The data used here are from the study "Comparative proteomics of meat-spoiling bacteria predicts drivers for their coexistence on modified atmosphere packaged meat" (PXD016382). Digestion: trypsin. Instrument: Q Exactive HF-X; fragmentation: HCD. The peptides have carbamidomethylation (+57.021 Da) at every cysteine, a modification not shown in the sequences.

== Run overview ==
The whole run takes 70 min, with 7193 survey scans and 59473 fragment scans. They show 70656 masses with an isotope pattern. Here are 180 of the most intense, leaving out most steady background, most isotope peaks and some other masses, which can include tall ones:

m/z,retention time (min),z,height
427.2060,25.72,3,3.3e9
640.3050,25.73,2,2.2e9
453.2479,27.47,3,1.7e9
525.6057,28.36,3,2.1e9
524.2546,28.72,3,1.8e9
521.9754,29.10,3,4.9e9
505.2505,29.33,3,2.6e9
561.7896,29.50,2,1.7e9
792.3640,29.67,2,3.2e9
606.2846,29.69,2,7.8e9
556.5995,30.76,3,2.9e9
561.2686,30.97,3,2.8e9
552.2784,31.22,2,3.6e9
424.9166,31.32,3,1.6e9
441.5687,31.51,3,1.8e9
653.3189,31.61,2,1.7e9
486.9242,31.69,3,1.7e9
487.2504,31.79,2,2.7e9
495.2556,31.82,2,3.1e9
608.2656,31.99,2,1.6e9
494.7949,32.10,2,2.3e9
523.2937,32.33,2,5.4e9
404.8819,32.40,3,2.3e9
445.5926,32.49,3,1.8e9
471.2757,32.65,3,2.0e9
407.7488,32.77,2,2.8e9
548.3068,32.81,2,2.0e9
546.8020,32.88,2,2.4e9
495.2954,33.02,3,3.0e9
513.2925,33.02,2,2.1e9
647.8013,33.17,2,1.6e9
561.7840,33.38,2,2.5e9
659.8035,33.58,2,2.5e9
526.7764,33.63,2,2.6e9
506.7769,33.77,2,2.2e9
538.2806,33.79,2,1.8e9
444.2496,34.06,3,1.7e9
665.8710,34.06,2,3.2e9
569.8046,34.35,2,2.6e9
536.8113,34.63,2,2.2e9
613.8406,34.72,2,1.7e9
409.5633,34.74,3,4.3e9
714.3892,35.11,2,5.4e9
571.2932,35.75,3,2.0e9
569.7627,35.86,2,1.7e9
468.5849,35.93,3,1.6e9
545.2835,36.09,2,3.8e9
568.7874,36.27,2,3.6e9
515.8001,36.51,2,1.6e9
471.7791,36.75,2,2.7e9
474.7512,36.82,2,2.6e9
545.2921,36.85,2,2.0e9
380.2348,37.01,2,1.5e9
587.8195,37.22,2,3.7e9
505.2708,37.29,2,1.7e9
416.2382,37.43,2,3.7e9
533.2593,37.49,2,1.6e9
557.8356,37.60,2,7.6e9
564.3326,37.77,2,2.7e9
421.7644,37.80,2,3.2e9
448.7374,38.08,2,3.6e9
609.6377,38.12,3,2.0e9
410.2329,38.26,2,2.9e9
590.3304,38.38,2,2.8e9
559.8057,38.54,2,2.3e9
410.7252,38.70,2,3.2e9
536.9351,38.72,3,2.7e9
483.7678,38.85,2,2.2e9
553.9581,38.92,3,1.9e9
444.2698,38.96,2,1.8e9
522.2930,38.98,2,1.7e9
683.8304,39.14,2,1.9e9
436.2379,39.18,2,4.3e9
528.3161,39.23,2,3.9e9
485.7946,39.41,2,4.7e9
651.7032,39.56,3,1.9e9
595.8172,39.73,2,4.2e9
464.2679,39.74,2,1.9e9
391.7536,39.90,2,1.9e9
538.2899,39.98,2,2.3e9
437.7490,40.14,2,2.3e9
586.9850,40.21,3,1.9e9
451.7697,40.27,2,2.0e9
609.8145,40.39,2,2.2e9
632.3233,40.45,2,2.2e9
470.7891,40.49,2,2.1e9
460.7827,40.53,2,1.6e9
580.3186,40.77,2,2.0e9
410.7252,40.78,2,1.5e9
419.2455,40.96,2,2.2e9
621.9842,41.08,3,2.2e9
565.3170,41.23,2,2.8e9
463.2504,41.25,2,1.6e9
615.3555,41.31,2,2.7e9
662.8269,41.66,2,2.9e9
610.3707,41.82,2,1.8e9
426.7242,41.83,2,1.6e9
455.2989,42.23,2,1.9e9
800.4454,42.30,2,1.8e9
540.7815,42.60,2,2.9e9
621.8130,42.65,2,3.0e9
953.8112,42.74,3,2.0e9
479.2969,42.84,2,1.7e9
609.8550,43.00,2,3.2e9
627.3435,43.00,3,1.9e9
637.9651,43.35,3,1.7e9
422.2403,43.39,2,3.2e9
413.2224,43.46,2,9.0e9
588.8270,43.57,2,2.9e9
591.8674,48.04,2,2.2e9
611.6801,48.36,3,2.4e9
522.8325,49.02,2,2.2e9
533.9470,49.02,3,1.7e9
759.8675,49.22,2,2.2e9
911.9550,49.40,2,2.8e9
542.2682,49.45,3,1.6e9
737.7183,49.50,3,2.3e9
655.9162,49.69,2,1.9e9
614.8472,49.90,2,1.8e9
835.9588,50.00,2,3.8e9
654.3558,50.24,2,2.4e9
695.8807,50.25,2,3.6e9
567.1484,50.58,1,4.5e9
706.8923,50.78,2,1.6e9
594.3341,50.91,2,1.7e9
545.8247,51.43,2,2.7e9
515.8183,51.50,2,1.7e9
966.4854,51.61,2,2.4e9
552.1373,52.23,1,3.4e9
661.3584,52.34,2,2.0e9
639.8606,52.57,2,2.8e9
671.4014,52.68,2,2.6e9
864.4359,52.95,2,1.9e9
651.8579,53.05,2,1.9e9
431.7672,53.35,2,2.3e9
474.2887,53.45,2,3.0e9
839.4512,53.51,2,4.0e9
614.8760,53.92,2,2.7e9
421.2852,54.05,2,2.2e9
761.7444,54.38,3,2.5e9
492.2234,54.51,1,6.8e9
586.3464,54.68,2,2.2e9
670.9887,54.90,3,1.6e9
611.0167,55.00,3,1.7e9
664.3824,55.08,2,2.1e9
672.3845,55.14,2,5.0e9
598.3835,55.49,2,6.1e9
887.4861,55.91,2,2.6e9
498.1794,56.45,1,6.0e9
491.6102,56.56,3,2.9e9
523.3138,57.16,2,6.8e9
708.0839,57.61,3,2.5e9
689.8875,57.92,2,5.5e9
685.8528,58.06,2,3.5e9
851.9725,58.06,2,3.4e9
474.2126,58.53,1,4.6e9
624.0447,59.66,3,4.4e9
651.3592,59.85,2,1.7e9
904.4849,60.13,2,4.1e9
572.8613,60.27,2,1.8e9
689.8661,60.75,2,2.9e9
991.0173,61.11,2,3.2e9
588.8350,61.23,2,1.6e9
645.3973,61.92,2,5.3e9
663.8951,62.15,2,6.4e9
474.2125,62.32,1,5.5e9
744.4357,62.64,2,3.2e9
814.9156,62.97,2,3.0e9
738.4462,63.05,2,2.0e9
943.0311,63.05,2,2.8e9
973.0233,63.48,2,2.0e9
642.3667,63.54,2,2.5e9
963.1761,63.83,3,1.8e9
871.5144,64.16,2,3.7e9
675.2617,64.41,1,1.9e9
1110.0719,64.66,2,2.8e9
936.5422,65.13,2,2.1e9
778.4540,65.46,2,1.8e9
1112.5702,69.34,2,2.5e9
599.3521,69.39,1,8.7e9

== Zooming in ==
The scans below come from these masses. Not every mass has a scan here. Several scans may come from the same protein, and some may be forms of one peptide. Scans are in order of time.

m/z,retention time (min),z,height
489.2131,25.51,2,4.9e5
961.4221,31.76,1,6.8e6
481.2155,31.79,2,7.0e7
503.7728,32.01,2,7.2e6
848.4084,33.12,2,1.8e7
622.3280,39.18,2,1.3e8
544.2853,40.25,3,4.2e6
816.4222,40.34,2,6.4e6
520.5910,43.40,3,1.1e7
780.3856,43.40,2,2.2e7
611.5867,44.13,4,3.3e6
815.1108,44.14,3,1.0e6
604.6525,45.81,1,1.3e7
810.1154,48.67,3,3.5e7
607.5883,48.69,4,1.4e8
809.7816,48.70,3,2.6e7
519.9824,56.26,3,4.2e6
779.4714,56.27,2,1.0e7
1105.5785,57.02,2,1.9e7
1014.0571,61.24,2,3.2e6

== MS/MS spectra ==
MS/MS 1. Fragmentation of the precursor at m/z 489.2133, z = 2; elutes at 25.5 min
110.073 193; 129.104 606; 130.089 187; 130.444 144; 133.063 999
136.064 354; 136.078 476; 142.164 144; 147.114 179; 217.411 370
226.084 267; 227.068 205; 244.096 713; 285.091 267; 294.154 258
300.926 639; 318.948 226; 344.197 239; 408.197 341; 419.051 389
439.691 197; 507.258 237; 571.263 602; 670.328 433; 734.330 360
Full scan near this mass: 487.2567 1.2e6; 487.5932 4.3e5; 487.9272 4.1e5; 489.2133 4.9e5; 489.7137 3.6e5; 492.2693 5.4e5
Assigned peaks:
- 147.11: y1
- 294.15: y2
- 408.20: y3
- 571.26: y4
- 734.33: y5
- 244.10: b2
- 129.10: y1-H2O
- 130.09: y1-NH3
- 344.20: y3-CH4SO
- 670.33: y5-CH4SO
- 226.08: b2-H2O
- 227.07: b2-NH3
- 136.08: imm. Y
Sequence: DQYYNM(+15.99)K (confidence 0.99)
Protein: Peptidase T (pepT, A0A2R8A0R2)

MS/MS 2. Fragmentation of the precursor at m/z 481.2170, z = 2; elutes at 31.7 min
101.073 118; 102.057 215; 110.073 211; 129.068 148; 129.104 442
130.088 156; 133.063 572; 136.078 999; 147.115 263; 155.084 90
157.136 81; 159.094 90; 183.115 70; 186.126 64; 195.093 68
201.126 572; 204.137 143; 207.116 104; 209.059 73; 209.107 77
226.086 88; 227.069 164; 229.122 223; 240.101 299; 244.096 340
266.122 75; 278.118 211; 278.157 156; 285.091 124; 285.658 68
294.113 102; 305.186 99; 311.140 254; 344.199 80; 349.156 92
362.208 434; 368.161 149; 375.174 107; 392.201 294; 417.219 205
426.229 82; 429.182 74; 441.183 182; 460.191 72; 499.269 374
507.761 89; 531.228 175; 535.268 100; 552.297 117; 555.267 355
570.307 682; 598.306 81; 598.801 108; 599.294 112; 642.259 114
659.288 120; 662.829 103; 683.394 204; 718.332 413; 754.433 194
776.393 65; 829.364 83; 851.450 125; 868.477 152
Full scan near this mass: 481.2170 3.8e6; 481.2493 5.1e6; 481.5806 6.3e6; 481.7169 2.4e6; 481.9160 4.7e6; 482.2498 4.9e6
Against scan 1, this peptide measures about 15.99 Da lighter. The peaks in common include that scan's b2 and y1. Moved by the same mass: scan 1's y2 to 278.16, y3 to 392.20, y4 to 555.27, y5 to 718.33.
Assigned peaks:
- 147.12: y1
- 278.16: y2
- 392.20: y3
- 555.27: y4
- 718.33: y5
- 244.10: b2
- 129.10: y1-H2O
- 130.09: y1-NH3
- 375.17: y3-NH3
- 829.36: y6-NH3
- 226.09: b2-H2O
- 227.07: b2-NH3
- 441.18: internal YYN
- 101.07: imm. Q
- 136.08: imm. Y
Sequence: DQYYNMK (confidence 0.99)
Protein: Peptidase T (pepT, A0A2R8A0R2)

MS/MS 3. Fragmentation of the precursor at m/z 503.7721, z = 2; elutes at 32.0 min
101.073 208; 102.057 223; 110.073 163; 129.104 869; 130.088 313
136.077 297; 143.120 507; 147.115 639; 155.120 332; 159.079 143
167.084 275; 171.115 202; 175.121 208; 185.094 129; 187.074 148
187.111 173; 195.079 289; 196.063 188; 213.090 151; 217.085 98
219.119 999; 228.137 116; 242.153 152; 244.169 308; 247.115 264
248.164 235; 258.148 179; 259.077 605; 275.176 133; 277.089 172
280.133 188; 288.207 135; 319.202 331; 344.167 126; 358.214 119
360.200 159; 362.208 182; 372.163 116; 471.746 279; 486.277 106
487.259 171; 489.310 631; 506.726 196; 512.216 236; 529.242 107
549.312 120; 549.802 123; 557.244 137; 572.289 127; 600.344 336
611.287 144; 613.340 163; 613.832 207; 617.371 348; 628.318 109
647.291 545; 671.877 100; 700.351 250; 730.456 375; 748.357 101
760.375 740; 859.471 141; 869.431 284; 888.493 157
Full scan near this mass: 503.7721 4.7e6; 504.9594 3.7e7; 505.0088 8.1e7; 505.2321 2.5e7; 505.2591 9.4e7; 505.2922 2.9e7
Assigned peaks:
- 147.12: y1
- 248.16: y2
- 319.20: y3
- 489.31: y5
- 617.37: y6
- 730.46: y7
- 277.09: b2
- 129.10: y1-H2O
- 130.09: y1-NH3
- 600.34: y6-NH3
- 213.09: b2-CH4SO
- 259.08: b2-H2O
- 372.16: b3-H2O
- 557.24: b5-H2O
- 102.06: a1
- 242.15: internal GIA
- 101.07: imm. Q
Sequence: EM(+15.99)IQGIATK (confidence 0.99)
Protein: Peptidase T (pepT, A0A2R8A0R2)

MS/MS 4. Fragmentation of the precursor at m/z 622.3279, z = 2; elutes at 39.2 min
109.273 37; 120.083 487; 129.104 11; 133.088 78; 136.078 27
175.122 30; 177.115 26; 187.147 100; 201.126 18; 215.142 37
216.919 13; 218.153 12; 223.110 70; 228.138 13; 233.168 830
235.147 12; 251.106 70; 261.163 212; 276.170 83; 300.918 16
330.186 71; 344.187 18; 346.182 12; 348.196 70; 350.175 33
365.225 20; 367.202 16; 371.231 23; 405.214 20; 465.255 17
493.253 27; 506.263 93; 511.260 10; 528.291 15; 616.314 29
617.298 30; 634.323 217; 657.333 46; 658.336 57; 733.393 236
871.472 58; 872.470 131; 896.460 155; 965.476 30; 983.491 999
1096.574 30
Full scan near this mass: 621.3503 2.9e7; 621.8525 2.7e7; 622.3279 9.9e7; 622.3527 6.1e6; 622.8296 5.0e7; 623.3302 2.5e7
Assigned peaks:
- 175.12: y1
- 276.17: y2
- 405.21: y3
- 506.26: y4
- 634.32: y5
- 733.39: y6
- 367.20: y6(2+)
- 896.46: y7
- 983.49: y8
- 1096.57: y9
- 261.16: b2
- 348.20: b3
- 511.26: b4
- 616.31: y5-H2O
- 617.30: y5-NH3
- 965.48: y8-H2O
- 330.19: b3-H2O
- 493.25: b4-H2O
- 233.17: a2
- 201.13: internal IS
- 223.11: internal SY-CO
- 228.14: internal VQ
- 251.11: internal SY
- 350.18: internal SYV
- 120.08: imm. F
- 136.08: imm. Y
Sequence: FISYVQTETR (confidence 0.99)
Protein: Peptidase T (pepT, A0A2R8A0R2)

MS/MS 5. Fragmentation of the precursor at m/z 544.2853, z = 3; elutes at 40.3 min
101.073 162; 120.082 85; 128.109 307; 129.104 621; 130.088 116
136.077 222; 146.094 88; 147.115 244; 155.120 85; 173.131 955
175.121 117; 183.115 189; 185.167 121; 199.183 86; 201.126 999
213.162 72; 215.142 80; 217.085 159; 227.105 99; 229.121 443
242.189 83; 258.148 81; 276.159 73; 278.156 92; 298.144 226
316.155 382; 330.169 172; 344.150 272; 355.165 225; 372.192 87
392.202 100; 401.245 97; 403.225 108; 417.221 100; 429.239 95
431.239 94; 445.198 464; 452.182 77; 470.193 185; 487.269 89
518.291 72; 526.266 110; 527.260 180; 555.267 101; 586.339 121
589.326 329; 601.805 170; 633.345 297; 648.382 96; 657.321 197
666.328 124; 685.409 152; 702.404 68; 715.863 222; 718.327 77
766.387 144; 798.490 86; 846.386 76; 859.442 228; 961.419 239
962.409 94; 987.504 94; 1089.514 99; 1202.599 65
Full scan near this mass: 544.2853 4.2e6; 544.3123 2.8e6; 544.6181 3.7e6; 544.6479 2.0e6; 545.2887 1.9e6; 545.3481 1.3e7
Relative to scan 2, this peptide measures about 669.41 Da heavier. The peaks in common include that scan's y1, y2, y3, y4 and y5.
Assigned peaks:
- 147.12: y1
- 278.16: y2
- 392.20: y3
- 555.27: y4
- 718.33: y5
- 846.39: y6
- 961.42: y7
- 1089.51: y8
- 1202.60: y9
- 601.81: y9(2+)
- 666.33: y10(2+)
- 715.86: y11(2+)
- 766.39: y12(2+)
- 201.13: b2
- 429.24: b4
- 129.10: y1-H2O
- 130.09: y1-NH3
- 657.32: y10-H2O(2+)
- 183.12: b2-H2O
- 173.13: a2
- 401.25: a4
- 330.17: internal TVE
- 372.19: internal KDQ
- 101.07: imm. Q
- 136.08: imm. Y
Sequence: VTVELKDQYYNMK (confidence 0.99)
Protein: Peptidase T (pepT, A0A2R8A0R2)

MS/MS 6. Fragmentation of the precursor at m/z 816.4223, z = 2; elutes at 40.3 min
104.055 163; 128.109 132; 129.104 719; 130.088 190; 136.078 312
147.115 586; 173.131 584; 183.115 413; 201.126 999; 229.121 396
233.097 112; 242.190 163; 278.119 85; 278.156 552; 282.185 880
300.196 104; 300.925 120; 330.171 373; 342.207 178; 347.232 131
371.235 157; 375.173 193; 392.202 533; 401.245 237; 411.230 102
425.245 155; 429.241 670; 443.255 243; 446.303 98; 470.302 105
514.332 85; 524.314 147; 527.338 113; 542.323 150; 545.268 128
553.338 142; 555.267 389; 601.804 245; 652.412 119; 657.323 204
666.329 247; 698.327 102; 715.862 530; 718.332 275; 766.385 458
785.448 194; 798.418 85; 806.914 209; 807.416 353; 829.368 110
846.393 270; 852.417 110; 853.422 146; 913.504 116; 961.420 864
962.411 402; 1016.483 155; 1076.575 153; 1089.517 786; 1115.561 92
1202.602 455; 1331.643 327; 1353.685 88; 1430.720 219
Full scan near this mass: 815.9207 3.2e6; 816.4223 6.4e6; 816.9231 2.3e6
Assigned peaks:
- 147.12: y1
- 278.16: y2
- 392.20: y3
- 555.27: y4
- 718.33: y5
- 846.39: y6
- 961.42: y7
- 1089.52: y8
- 545.27: y8(2+)
- 1202.60: y9
- 601.80: y9(2+)
- 1331.64: y10
- 666.33: y10(2+)
- 1430.72: y11
- 715.86: y11(2+)
- 766.39: y12(2+)
- 201.13: b2
- 300.20: b3
- 429.24: b4
- 542.32: b5
- 785.45: b7
- 913.50: b8
- 1076.58: b9
- 1353.69: b11
- 129.10: y1-H2O
- 130.09: y1-NH3
- 375.17: y3-NH3
- 829.37: y6-NH3
- 657.32: y10-H2O(2+)
- 183.12: b2-H2O
- 282.19: b3-H2O
- 411.23: b4-H2O
- 524.31: b5-H2O
- 652.41: b6-H2O
- 173.13: a2
- 401.25: a4
- 514.33: a5
- 806.91: p-H2O(2+)
- 807.42: p-NH3(2+)
- 229.12: internal VE
- 242.19: internal LK
- 278.12: internal YN
- 330.17: internal TVE
- 342.21: internal VEL
- 371.24: internal ELK
- 443.26: internal TVEL
- 470.30: internal VELK
- 104.06: imm. M
- 136.08: imm. Y
Sequence: VTVELKDQYYNMK at M+1 (confidence 0.99)
Protein: Peptidase T (pepT, A0A2R8A0R2)

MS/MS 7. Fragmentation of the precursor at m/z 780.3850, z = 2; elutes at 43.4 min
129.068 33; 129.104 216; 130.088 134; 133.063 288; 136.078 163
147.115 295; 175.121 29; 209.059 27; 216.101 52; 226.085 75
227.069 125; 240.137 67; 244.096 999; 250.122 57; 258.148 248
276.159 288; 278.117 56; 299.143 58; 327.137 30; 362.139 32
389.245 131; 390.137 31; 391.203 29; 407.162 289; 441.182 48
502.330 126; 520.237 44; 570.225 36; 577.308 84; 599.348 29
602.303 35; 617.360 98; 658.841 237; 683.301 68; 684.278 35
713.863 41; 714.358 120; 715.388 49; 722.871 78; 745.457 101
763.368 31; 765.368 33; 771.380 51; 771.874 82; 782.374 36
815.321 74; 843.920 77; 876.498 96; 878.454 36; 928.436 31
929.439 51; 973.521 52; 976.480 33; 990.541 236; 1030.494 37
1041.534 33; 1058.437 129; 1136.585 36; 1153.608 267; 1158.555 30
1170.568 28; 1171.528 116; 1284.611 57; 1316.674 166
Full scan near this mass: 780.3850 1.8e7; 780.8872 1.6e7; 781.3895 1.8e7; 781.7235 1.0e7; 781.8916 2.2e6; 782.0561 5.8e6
Relative to scan 2, this peptide measures about 598.34 Da heavier. The peaks in common include that scan's b2 and y1. Shifted by that mass: scan 2's y2 to 876.50 (y7 here), y3 to 990.54 (y8 here), y4 to 1153.61 (y9 here), y5 to 1316.67 (y10 here).
Assigned peaks:
- 147.12: y1
- 276.16: y2
- 389.25: y3
- 502.33: y4
- 617.36: y5
- 745.46: y6
- 876.50: y7
- 990.54: y8
- 1153.61: y9
- 577.31: y9(2+)
- 1316.67: y10
- 658.84: y10(2+)
- 722.87: y11(2+)
- 244.10: b2
- 407.16: b3
- 570.23: b4
- 684.28: b5
- 815.32: b6
- 1058.44: b8
- 1171.53: b9
- 1284.61: b10
- 129.10: y1-H2O
- 130.09: y1-NH3
- 258.15: y2-H2O
- 599.35: y5-H2O
- 973.52: y8-NH3
- 1136.59: y9-NH3
- 713.86: y11-H2O(2+)
- 714.36: y11-NH3(2+)
- 226.09: b2-H2O
- 227.07: b2-NH3
- 390.14: b3-NH3
- 216.10: a2
- 771.38: p-H2O(2+)
- 771.87: p-NH3(2+)
- 250.12: internal YN-CO
- 278.12: internal YN
- 299.14: internal YY-CO
- 327.14: internal YY
- 441.18: internal YYN
- 136.08: imm. Y
Sequence: DQYYNMKDIIEK (confidence 0.99)
Protein: Peptidase T (pepT, A0A2R8A0R2)

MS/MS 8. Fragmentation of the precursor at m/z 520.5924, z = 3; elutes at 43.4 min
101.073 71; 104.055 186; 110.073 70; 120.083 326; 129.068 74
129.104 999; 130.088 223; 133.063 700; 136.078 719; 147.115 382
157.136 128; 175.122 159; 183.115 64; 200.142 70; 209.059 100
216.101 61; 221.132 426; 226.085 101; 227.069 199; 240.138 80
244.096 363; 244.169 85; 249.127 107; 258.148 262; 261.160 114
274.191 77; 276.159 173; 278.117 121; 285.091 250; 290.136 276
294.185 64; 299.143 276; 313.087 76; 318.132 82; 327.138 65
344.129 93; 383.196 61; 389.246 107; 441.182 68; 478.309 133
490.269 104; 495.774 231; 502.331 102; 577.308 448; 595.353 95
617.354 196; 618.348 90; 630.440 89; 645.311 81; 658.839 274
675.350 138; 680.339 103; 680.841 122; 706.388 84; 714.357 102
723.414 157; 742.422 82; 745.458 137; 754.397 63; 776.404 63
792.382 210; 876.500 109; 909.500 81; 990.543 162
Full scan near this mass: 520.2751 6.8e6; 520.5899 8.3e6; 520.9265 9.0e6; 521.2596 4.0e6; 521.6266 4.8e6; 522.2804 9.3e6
Same neutral mass as scan 7, at another charge and at about the same time. Shared peaks include scan 7's y3, y4, y5, y6, y7, y8, y9(2+) and y10(2+).
Assigned peaks:
- 147.12: y1
- 276.16: y2
- 389.25: y3
- 502.33: y4
- 617.35: y5
- 745.46: y6
- 876.50: y7
- 990.54: y8
- 495.77: y8(2+)
- 577.31: y9(2+)
- 658.84: y10(2+)
- 244.10: b2
- 129.10: y1-H2O
- 130.09: y1-NH3
- 258.15: y2-H2O
- 714.36: y11-NH3(2+)
- 226.09: b2-H2O
- 227.07: b2-NH3
- 216.10: a2
- 278.12: internal YN
- 299.14: internal YY-CO
- 327.14: internal YY
- 441.18: internal YYN
- 101.07: imm. Q
- 104.06: imm. M
- 136.08: imm. Y
Sequence: DQYYNMKDIIEK (confidence 0.99)
Protein: Peptidase T (pepT, A0A2R8A0R2)

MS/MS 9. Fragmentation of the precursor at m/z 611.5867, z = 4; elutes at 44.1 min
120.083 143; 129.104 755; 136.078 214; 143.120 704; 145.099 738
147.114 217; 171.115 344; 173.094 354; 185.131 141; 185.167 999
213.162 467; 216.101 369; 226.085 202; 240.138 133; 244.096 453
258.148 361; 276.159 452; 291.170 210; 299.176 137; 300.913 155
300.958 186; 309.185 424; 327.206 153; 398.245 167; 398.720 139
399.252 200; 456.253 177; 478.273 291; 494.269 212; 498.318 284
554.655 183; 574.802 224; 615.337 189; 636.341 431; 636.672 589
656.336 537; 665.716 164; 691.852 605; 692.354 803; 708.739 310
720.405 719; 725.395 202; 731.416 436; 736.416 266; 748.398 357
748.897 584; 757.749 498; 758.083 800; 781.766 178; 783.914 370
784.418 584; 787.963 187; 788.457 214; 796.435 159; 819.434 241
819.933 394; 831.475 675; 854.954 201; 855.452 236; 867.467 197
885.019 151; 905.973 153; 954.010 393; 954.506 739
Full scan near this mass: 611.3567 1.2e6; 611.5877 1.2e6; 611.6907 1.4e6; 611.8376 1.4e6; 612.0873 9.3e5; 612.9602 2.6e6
Assigned peaks:
- 147.11: y1
- 291.17: y3
- 494.27: y10(2+)
- 615.34: y12(2+)
- 720.41: y14(2+)
- 665.72: y19(3+)
- 708.74: y20(3+)
- 757.75: y21(3+)
- 173.09: b2
- 129.10: y1-H2O
- 145.10: a2
- 758.08: y21(3+)+i
Sequence: TAM(+15.99)ENLSIKPIIEPIRGGTDGSK (confidence 0.90)
Protein: Peptidase T (pepT, A0A2R8A0R2)

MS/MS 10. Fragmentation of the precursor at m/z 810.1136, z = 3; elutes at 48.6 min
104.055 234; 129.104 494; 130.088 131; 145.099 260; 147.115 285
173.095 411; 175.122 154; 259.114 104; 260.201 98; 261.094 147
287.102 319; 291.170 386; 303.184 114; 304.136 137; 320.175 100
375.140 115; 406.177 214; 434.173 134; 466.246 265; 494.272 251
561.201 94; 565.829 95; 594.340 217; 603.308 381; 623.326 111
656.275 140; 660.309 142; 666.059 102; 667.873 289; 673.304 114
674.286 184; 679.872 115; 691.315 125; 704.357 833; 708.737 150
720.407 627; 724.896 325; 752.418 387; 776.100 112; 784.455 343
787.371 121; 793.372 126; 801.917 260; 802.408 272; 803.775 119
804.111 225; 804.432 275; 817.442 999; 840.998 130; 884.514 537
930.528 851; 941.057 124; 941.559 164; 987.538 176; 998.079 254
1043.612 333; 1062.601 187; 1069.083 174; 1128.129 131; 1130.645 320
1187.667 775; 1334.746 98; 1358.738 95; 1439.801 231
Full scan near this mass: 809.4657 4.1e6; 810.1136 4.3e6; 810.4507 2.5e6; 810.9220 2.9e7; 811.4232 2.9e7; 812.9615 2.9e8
Assigned peaks:
- 147.12: y1
- 291.17: y3
- 987.54: y10
- 494.27: y10(2+)
- 1439.80: y14
- 720.41: y14(2+)
- 784.46: y15(2+)
- 841.00: y16(2+)
- 884.51: y17(2+)
- 941.06: y18(2+)
- 998.08: y19(2+)
- 1062.60: y20(2+)
- 708.74: y20(3+)
- 1128.13: y21(2+)
- 752.42: y21(3+)
- 776.10: y22(3+)
- 173.10: b2
- 304.14: b3
- 660.31: b6
- 1069.08: b20(2+)
- 129.10: y1-H2O
- 130.09: y1-NH3
- 145.10: a2
- 803.78: p-H2O(3+)
- 804.11: p-NH3(3+)
- 375.14: internal MEN
- 104.06: imm. M
- 941.56: y18(2+)+i
Sequence: TAMENLSIKPIIEPIRGGTDGSK at M+1 (confidence 0.99)
Protein: Peptidase T (pepT, A0A2R8A0R2)

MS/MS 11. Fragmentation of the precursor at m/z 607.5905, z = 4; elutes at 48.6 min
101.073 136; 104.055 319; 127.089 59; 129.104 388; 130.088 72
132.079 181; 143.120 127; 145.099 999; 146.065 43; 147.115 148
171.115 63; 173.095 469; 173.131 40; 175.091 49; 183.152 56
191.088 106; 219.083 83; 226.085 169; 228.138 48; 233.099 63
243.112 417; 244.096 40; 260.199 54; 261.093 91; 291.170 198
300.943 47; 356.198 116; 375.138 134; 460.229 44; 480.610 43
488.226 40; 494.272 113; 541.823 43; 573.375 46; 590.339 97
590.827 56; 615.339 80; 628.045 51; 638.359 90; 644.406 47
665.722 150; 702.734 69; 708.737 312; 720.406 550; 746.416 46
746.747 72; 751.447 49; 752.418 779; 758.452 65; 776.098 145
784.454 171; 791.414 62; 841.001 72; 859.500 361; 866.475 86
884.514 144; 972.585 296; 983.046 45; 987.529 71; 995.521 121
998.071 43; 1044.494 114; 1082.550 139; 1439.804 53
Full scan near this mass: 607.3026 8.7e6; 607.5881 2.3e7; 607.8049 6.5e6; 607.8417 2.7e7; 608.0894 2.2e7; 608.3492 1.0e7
Compared with scan 9, this peptide measures about 15.98 Da lighter. Shared peaks include that scan's b2, y1, y3, y10(2+), y12(2+), y14(2+), y19(3+) and y20(3+). Moved by the same mass, divided by the ion's charge: scan 9's y21(3+) to 752.42.
Assigned peaks:
- 147.12: y1
- 291.17: y3
- 987.53: y10
- 494.27: y10(2+)
- 615.34: y12(2+)
- 1439.80: y14
- 720.41: y14(2+)
- 480.61: y14(3+)
- 784.45: y15(2+)
- 841.00: y16(2+)
- 884.51: y17(2+)
- 998.07: y19(2+)
- 665.72: y19(3+)
- 708.74: y20(3+)
- 752.42: y21(3+)
- 776.10: y22(3+)
- 173.10: b2
- 129.10: y1-H2O
- 130.09: y1-NH3
- 590.83: b11-H2O(2+)
- 145.10: a2
- 226.09: internal EN-H2O
- 228.14: internal NL
- 233.10: internal ME-CO
- 244.10: internal EN
- 261.09: internal ME
- 375.14: internal MEN
- 488.23: internal MENL
- 104.06: imm. M
Sequence: TAMENLSIKPIIEPIRGGTDGSK (confidence 0.90)
Protein: Peptidase T (pepT, A0A2R8A0R2)
Probably mixed in: MSEDLTNYLK [z=2] - b2 219.08, y2 260.20, y5 638.36, y6 751.45, y7 866.48, y8 995.52, y9 1082.55

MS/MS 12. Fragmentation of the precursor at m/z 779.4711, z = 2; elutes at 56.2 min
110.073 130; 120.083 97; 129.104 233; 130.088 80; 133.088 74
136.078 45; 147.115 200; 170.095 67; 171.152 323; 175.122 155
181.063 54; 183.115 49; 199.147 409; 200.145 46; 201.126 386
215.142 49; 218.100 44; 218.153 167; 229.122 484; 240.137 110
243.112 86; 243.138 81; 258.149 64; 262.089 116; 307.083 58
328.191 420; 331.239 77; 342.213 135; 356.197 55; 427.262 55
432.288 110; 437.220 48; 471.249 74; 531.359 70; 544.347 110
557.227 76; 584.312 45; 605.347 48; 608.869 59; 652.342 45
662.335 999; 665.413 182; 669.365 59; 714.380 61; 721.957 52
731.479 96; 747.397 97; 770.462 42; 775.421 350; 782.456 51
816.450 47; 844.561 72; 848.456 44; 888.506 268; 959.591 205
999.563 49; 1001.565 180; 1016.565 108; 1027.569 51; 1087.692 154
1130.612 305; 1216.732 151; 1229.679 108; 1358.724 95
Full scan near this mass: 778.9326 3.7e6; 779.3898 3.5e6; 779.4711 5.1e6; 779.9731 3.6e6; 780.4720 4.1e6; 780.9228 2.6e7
Assigned peaks:
- 147.12: y1
- 218.15: y2
- 331.24: y3
- 432.29: y4
- 531.36: y5
- 731.48: y7
- 844.56: y8
- 959.59: y9
- 1087.69: y10
- 544.35: y10(2+)
- 1216.73: y11
- 608.87: y11(2+)
- 665.41: y12(2+)
- 721.96: y13(2+)
- 229.12: b2
- 471.25: b4
- 714.38: b6
- 129.10: y1-H2O
- 130.09: y1-NH3
- 605.35: b11-H2O(2+)
- 201.13: a2
- 770.46: p-H2O(2+)
Sequence: DIIEKDLSIVTLAK (confidence 0.99)
Protein: Peptidase T (pepT, A0A2R8A0R2)
Probably mixed in: VVEVNQLLPQFDR [z=2] - y1 175.12, b2 199.15, b3 328.19, b4 427.26, y3 437.22, y5 662.34, b6 669.37, y6 775.42, b7 782.46, y7 888.51, y8 1016.57, y9 1130.61, y10 1229.68, y11 1358.72

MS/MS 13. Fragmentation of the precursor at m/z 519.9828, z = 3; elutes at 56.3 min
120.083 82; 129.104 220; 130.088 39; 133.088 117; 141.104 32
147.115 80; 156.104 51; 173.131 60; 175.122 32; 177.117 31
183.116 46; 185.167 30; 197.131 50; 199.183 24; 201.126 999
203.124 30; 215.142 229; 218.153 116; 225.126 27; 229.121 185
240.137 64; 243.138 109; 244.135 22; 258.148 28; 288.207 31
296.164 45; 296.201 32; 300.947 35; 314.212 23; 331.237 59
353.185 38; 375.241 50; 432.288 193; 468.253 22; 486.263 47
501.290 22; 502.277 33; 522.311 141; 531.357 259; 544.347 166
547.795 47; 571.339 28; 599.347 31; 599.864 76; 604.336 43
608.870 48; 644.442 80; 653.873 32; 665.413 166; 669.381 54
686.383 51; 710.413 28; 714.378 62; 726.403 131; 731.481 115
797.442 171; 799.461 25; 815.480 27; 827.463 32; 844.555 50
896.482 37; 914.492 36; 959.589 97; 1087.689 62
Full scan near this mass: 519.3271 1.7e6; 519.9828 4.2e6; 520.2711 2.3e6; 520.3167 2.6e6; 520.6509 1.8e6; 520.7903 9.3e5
Same neutral mass as scan 12, at another charge and at about the same time. Shared peaks include scan 12's y5, y7, y8, y9, y10, y10(2+), y11(2+) and y12(2+).
Assigned peaks:
- 147.12: y1
- 218.15: y2
- 331.24: y3
- 432.29: y4
- 531.36: y5
- 644.44: y6
- 731.48: y7
- 844.56: y8
- 959.59: y9
- 1087.69: y10
- 544.35: y10(2+)
- 608.87: y11(2+)
- 665.41: y12(2+)
- 229.12: b2
- 599.35: b5
- 714.38: b6
- 827.46: b7
- 914.49: b8
- 129.10: y1-H2O
- 130.09: y1-NH3
- 599.86: y11-H2O(2+)
- 896.48: b8-H2O
- 201.13: a2
- 314.21: a3
- 686.38: a6
- 197.13: internal TL-H2O
- 215.14: internal TL
- 225.13: internal IE-H2O
- 240.14: internal EK-H2O
- 243.14: internal IE
- 244.14: internal KD
- 258.15: internal EK
- 486.26: internal IEKD
Sequence: DIIEKDLSIVTLAK (confidence 0.99)
Protein: Peptidase T (pepT, A0A2R8A0R2)

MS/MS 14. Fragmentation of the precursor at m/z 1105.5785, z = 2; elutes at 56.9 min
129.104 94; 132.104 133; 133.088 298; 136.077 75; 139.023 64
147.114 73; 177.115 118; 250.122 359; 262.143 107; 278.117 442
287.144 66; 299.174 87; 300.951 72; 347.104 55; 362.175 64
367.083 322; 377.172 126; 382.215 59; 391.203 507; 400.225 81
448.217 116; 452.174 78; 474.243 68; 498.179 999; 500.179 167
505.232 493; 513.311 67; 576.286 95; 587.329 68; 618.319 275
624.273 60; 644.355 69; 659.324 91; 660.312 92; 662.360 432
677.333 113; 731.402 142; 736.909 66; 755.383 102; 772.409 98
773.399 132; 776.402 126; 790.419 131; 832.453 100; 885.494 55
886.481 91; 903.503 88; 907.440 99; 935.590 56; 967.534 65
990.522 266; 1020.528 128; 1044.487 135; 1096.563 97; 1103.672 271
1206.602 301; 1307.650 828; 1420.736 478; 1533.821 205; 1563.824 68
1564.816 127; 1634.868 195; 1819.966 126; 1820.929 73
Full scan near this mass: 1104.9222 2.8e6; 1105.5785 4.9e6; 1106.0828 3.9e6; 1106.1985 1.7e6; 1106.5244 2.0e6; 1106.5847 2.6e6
Assigned peaks:
- 147.11: y1
- 262.14: y2
- 377.17: y3
- 505.23: y5
- 618.32: y6
- 731.40: y7
- 832.45: y8
- 990.52: y10
- 1206.60: y12
- 1307.65: y13
- 1420.74: y14
- 1533.82: y15
- 1634.87: y16
- 1819.97: y18
- 278.12: b2
- 391.20: b3
- 576.29: b5
- 677.33: b6
- 790.42: b7
- 903.50: b8
- 129.10: y1-H2O
- 659.32: b6-H2O
- 660.31: b6-NH3
- 772.41: b7-H2O
- 773.40: b7-NH3
- 885.49: b8-H2O
- 886.48: b8-NH3
- 250.12: a2
- 1096.56: p-H2O(2+)
- 299.17: internal LGQ
- 400.23: internal LGQT
- 136.08: imm. Y
Sequence: NYLGQTLITTDGTTLLGADDK (confidence 0.65); alternatively NYIGQTLITTDGTTLLGADDK (confidence 0.30)
Protein: Peptidase T (pepT, A0A2R8A0R2)

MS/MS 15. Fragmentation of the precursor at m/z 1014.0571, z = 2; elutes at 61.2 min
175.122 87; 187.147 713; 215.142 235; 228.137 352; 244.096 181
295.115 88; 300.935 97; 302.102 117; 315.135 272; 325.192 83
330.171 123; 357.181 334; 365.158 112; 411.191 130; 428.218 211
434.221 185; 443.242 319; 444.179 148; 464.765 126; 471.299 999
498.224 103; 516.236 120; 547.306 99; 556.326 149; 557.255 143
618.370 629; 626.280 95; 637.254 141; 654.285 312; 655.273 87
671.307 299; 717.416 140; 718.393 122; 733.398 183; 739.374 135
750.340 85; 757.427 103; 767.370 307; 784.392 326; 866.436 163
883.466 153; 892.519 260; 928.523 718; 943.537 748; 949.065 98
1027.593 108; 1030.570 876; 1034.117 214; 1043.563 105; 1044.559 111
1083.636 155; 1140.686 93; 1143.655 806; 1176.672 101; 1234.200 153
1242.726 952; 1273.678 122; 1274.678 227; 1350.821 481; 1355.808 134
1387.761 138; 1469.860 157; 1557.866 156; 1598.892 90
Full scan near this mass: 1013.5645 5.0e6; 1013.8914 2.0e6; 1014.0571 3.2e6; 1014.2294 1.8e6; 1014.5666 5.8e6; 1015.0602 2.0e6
Assigned peaks:
- 471.30: y4
- 618.37: y5
- 733.40: y6
- 943.54: y8
- 1030.57: y9
- 1143.66: y10
- 1242.73: y11
- 1355.81: y12
- 1469.86: y13
- 1598.89: y14
- 228.14: b2
- 357.18: b3
- 428.22: b4
- 671.31: b6
- 784.39: b7
- 883.47: b8
- 411.19: b4-NH3
- 654.29: b6-NH3
- 767.37: b7-NH3
- 866.44: b8-NH3
- 244.10: internal NE
- 315.14: internal NEA
- 325.19: internal PNL
- 444.18: internal NEAE
Sequence: LNEAENIVLSPIDFPNLK at M+1 (confidence 0.99)
Protein: Peptidase T (pepT, A0A2R8A0R2)

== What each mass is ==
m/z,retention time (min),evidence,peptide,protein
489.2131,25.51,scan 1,DQYYNM(+15.99)K,pepT
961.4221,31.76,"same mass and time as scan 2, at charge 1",DQYYNMK,pepT
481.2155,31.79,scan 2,DQYYNMK,pepT
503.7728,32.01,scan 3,EM(+15.99)IQGIATK,pepT
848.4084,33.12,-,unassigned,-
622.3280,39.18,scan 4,FISYVQTETR,pepT
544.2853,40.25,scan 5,VTVELKDQYYNMK,pepT
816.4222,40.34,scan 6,VTVELKDQYYNMK at M+1,pepT
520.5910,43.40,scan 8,DQYYNMKDIIEK,pepT
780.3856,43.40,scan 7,DQYYNMKDIIEK,pepT
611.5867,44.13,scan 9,TAM(+15.99)ENLSIKPIIEPIRGGTDGSK,pepT
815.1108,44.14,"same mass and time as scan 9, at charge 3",TAM(+15.99)ENLSIKPIIEPIRGGTDGSK,pepT
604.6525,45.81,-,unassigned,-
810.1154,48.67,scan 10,TAMENLSIKPIIEPIRGGTDGSK at M+1,pepT
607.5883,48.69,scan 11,TAMENLSIKPIIEPIRGGTDGSK,pepT
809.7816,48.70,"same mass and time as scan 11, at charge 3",TAMENLSIKPIIEPIRGGTDGSK,pepT
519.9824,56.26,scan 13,DIIEKDLSIVTLAK,pepT
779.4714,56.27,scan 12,DIIEKDLSIVTLAK,pepT
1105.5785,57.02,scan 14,NYLGQTLITTDGTTLLGADDK (I or L uncertain),pepT
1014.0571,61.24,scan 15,LNEAENIVLSPIDFPNLK at M+1,pepT

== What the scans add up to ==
- Scans 1, 2, 3, 4, 5, 6, 7, 8, 9, 10, 11, 12, 13, 14 and 15: 9 peptides of Peptidase T (pepT, A0A2R8A0R2). These scans cover residues 9-18, 106-144, 295-303 and 313-362 of its 408 residues.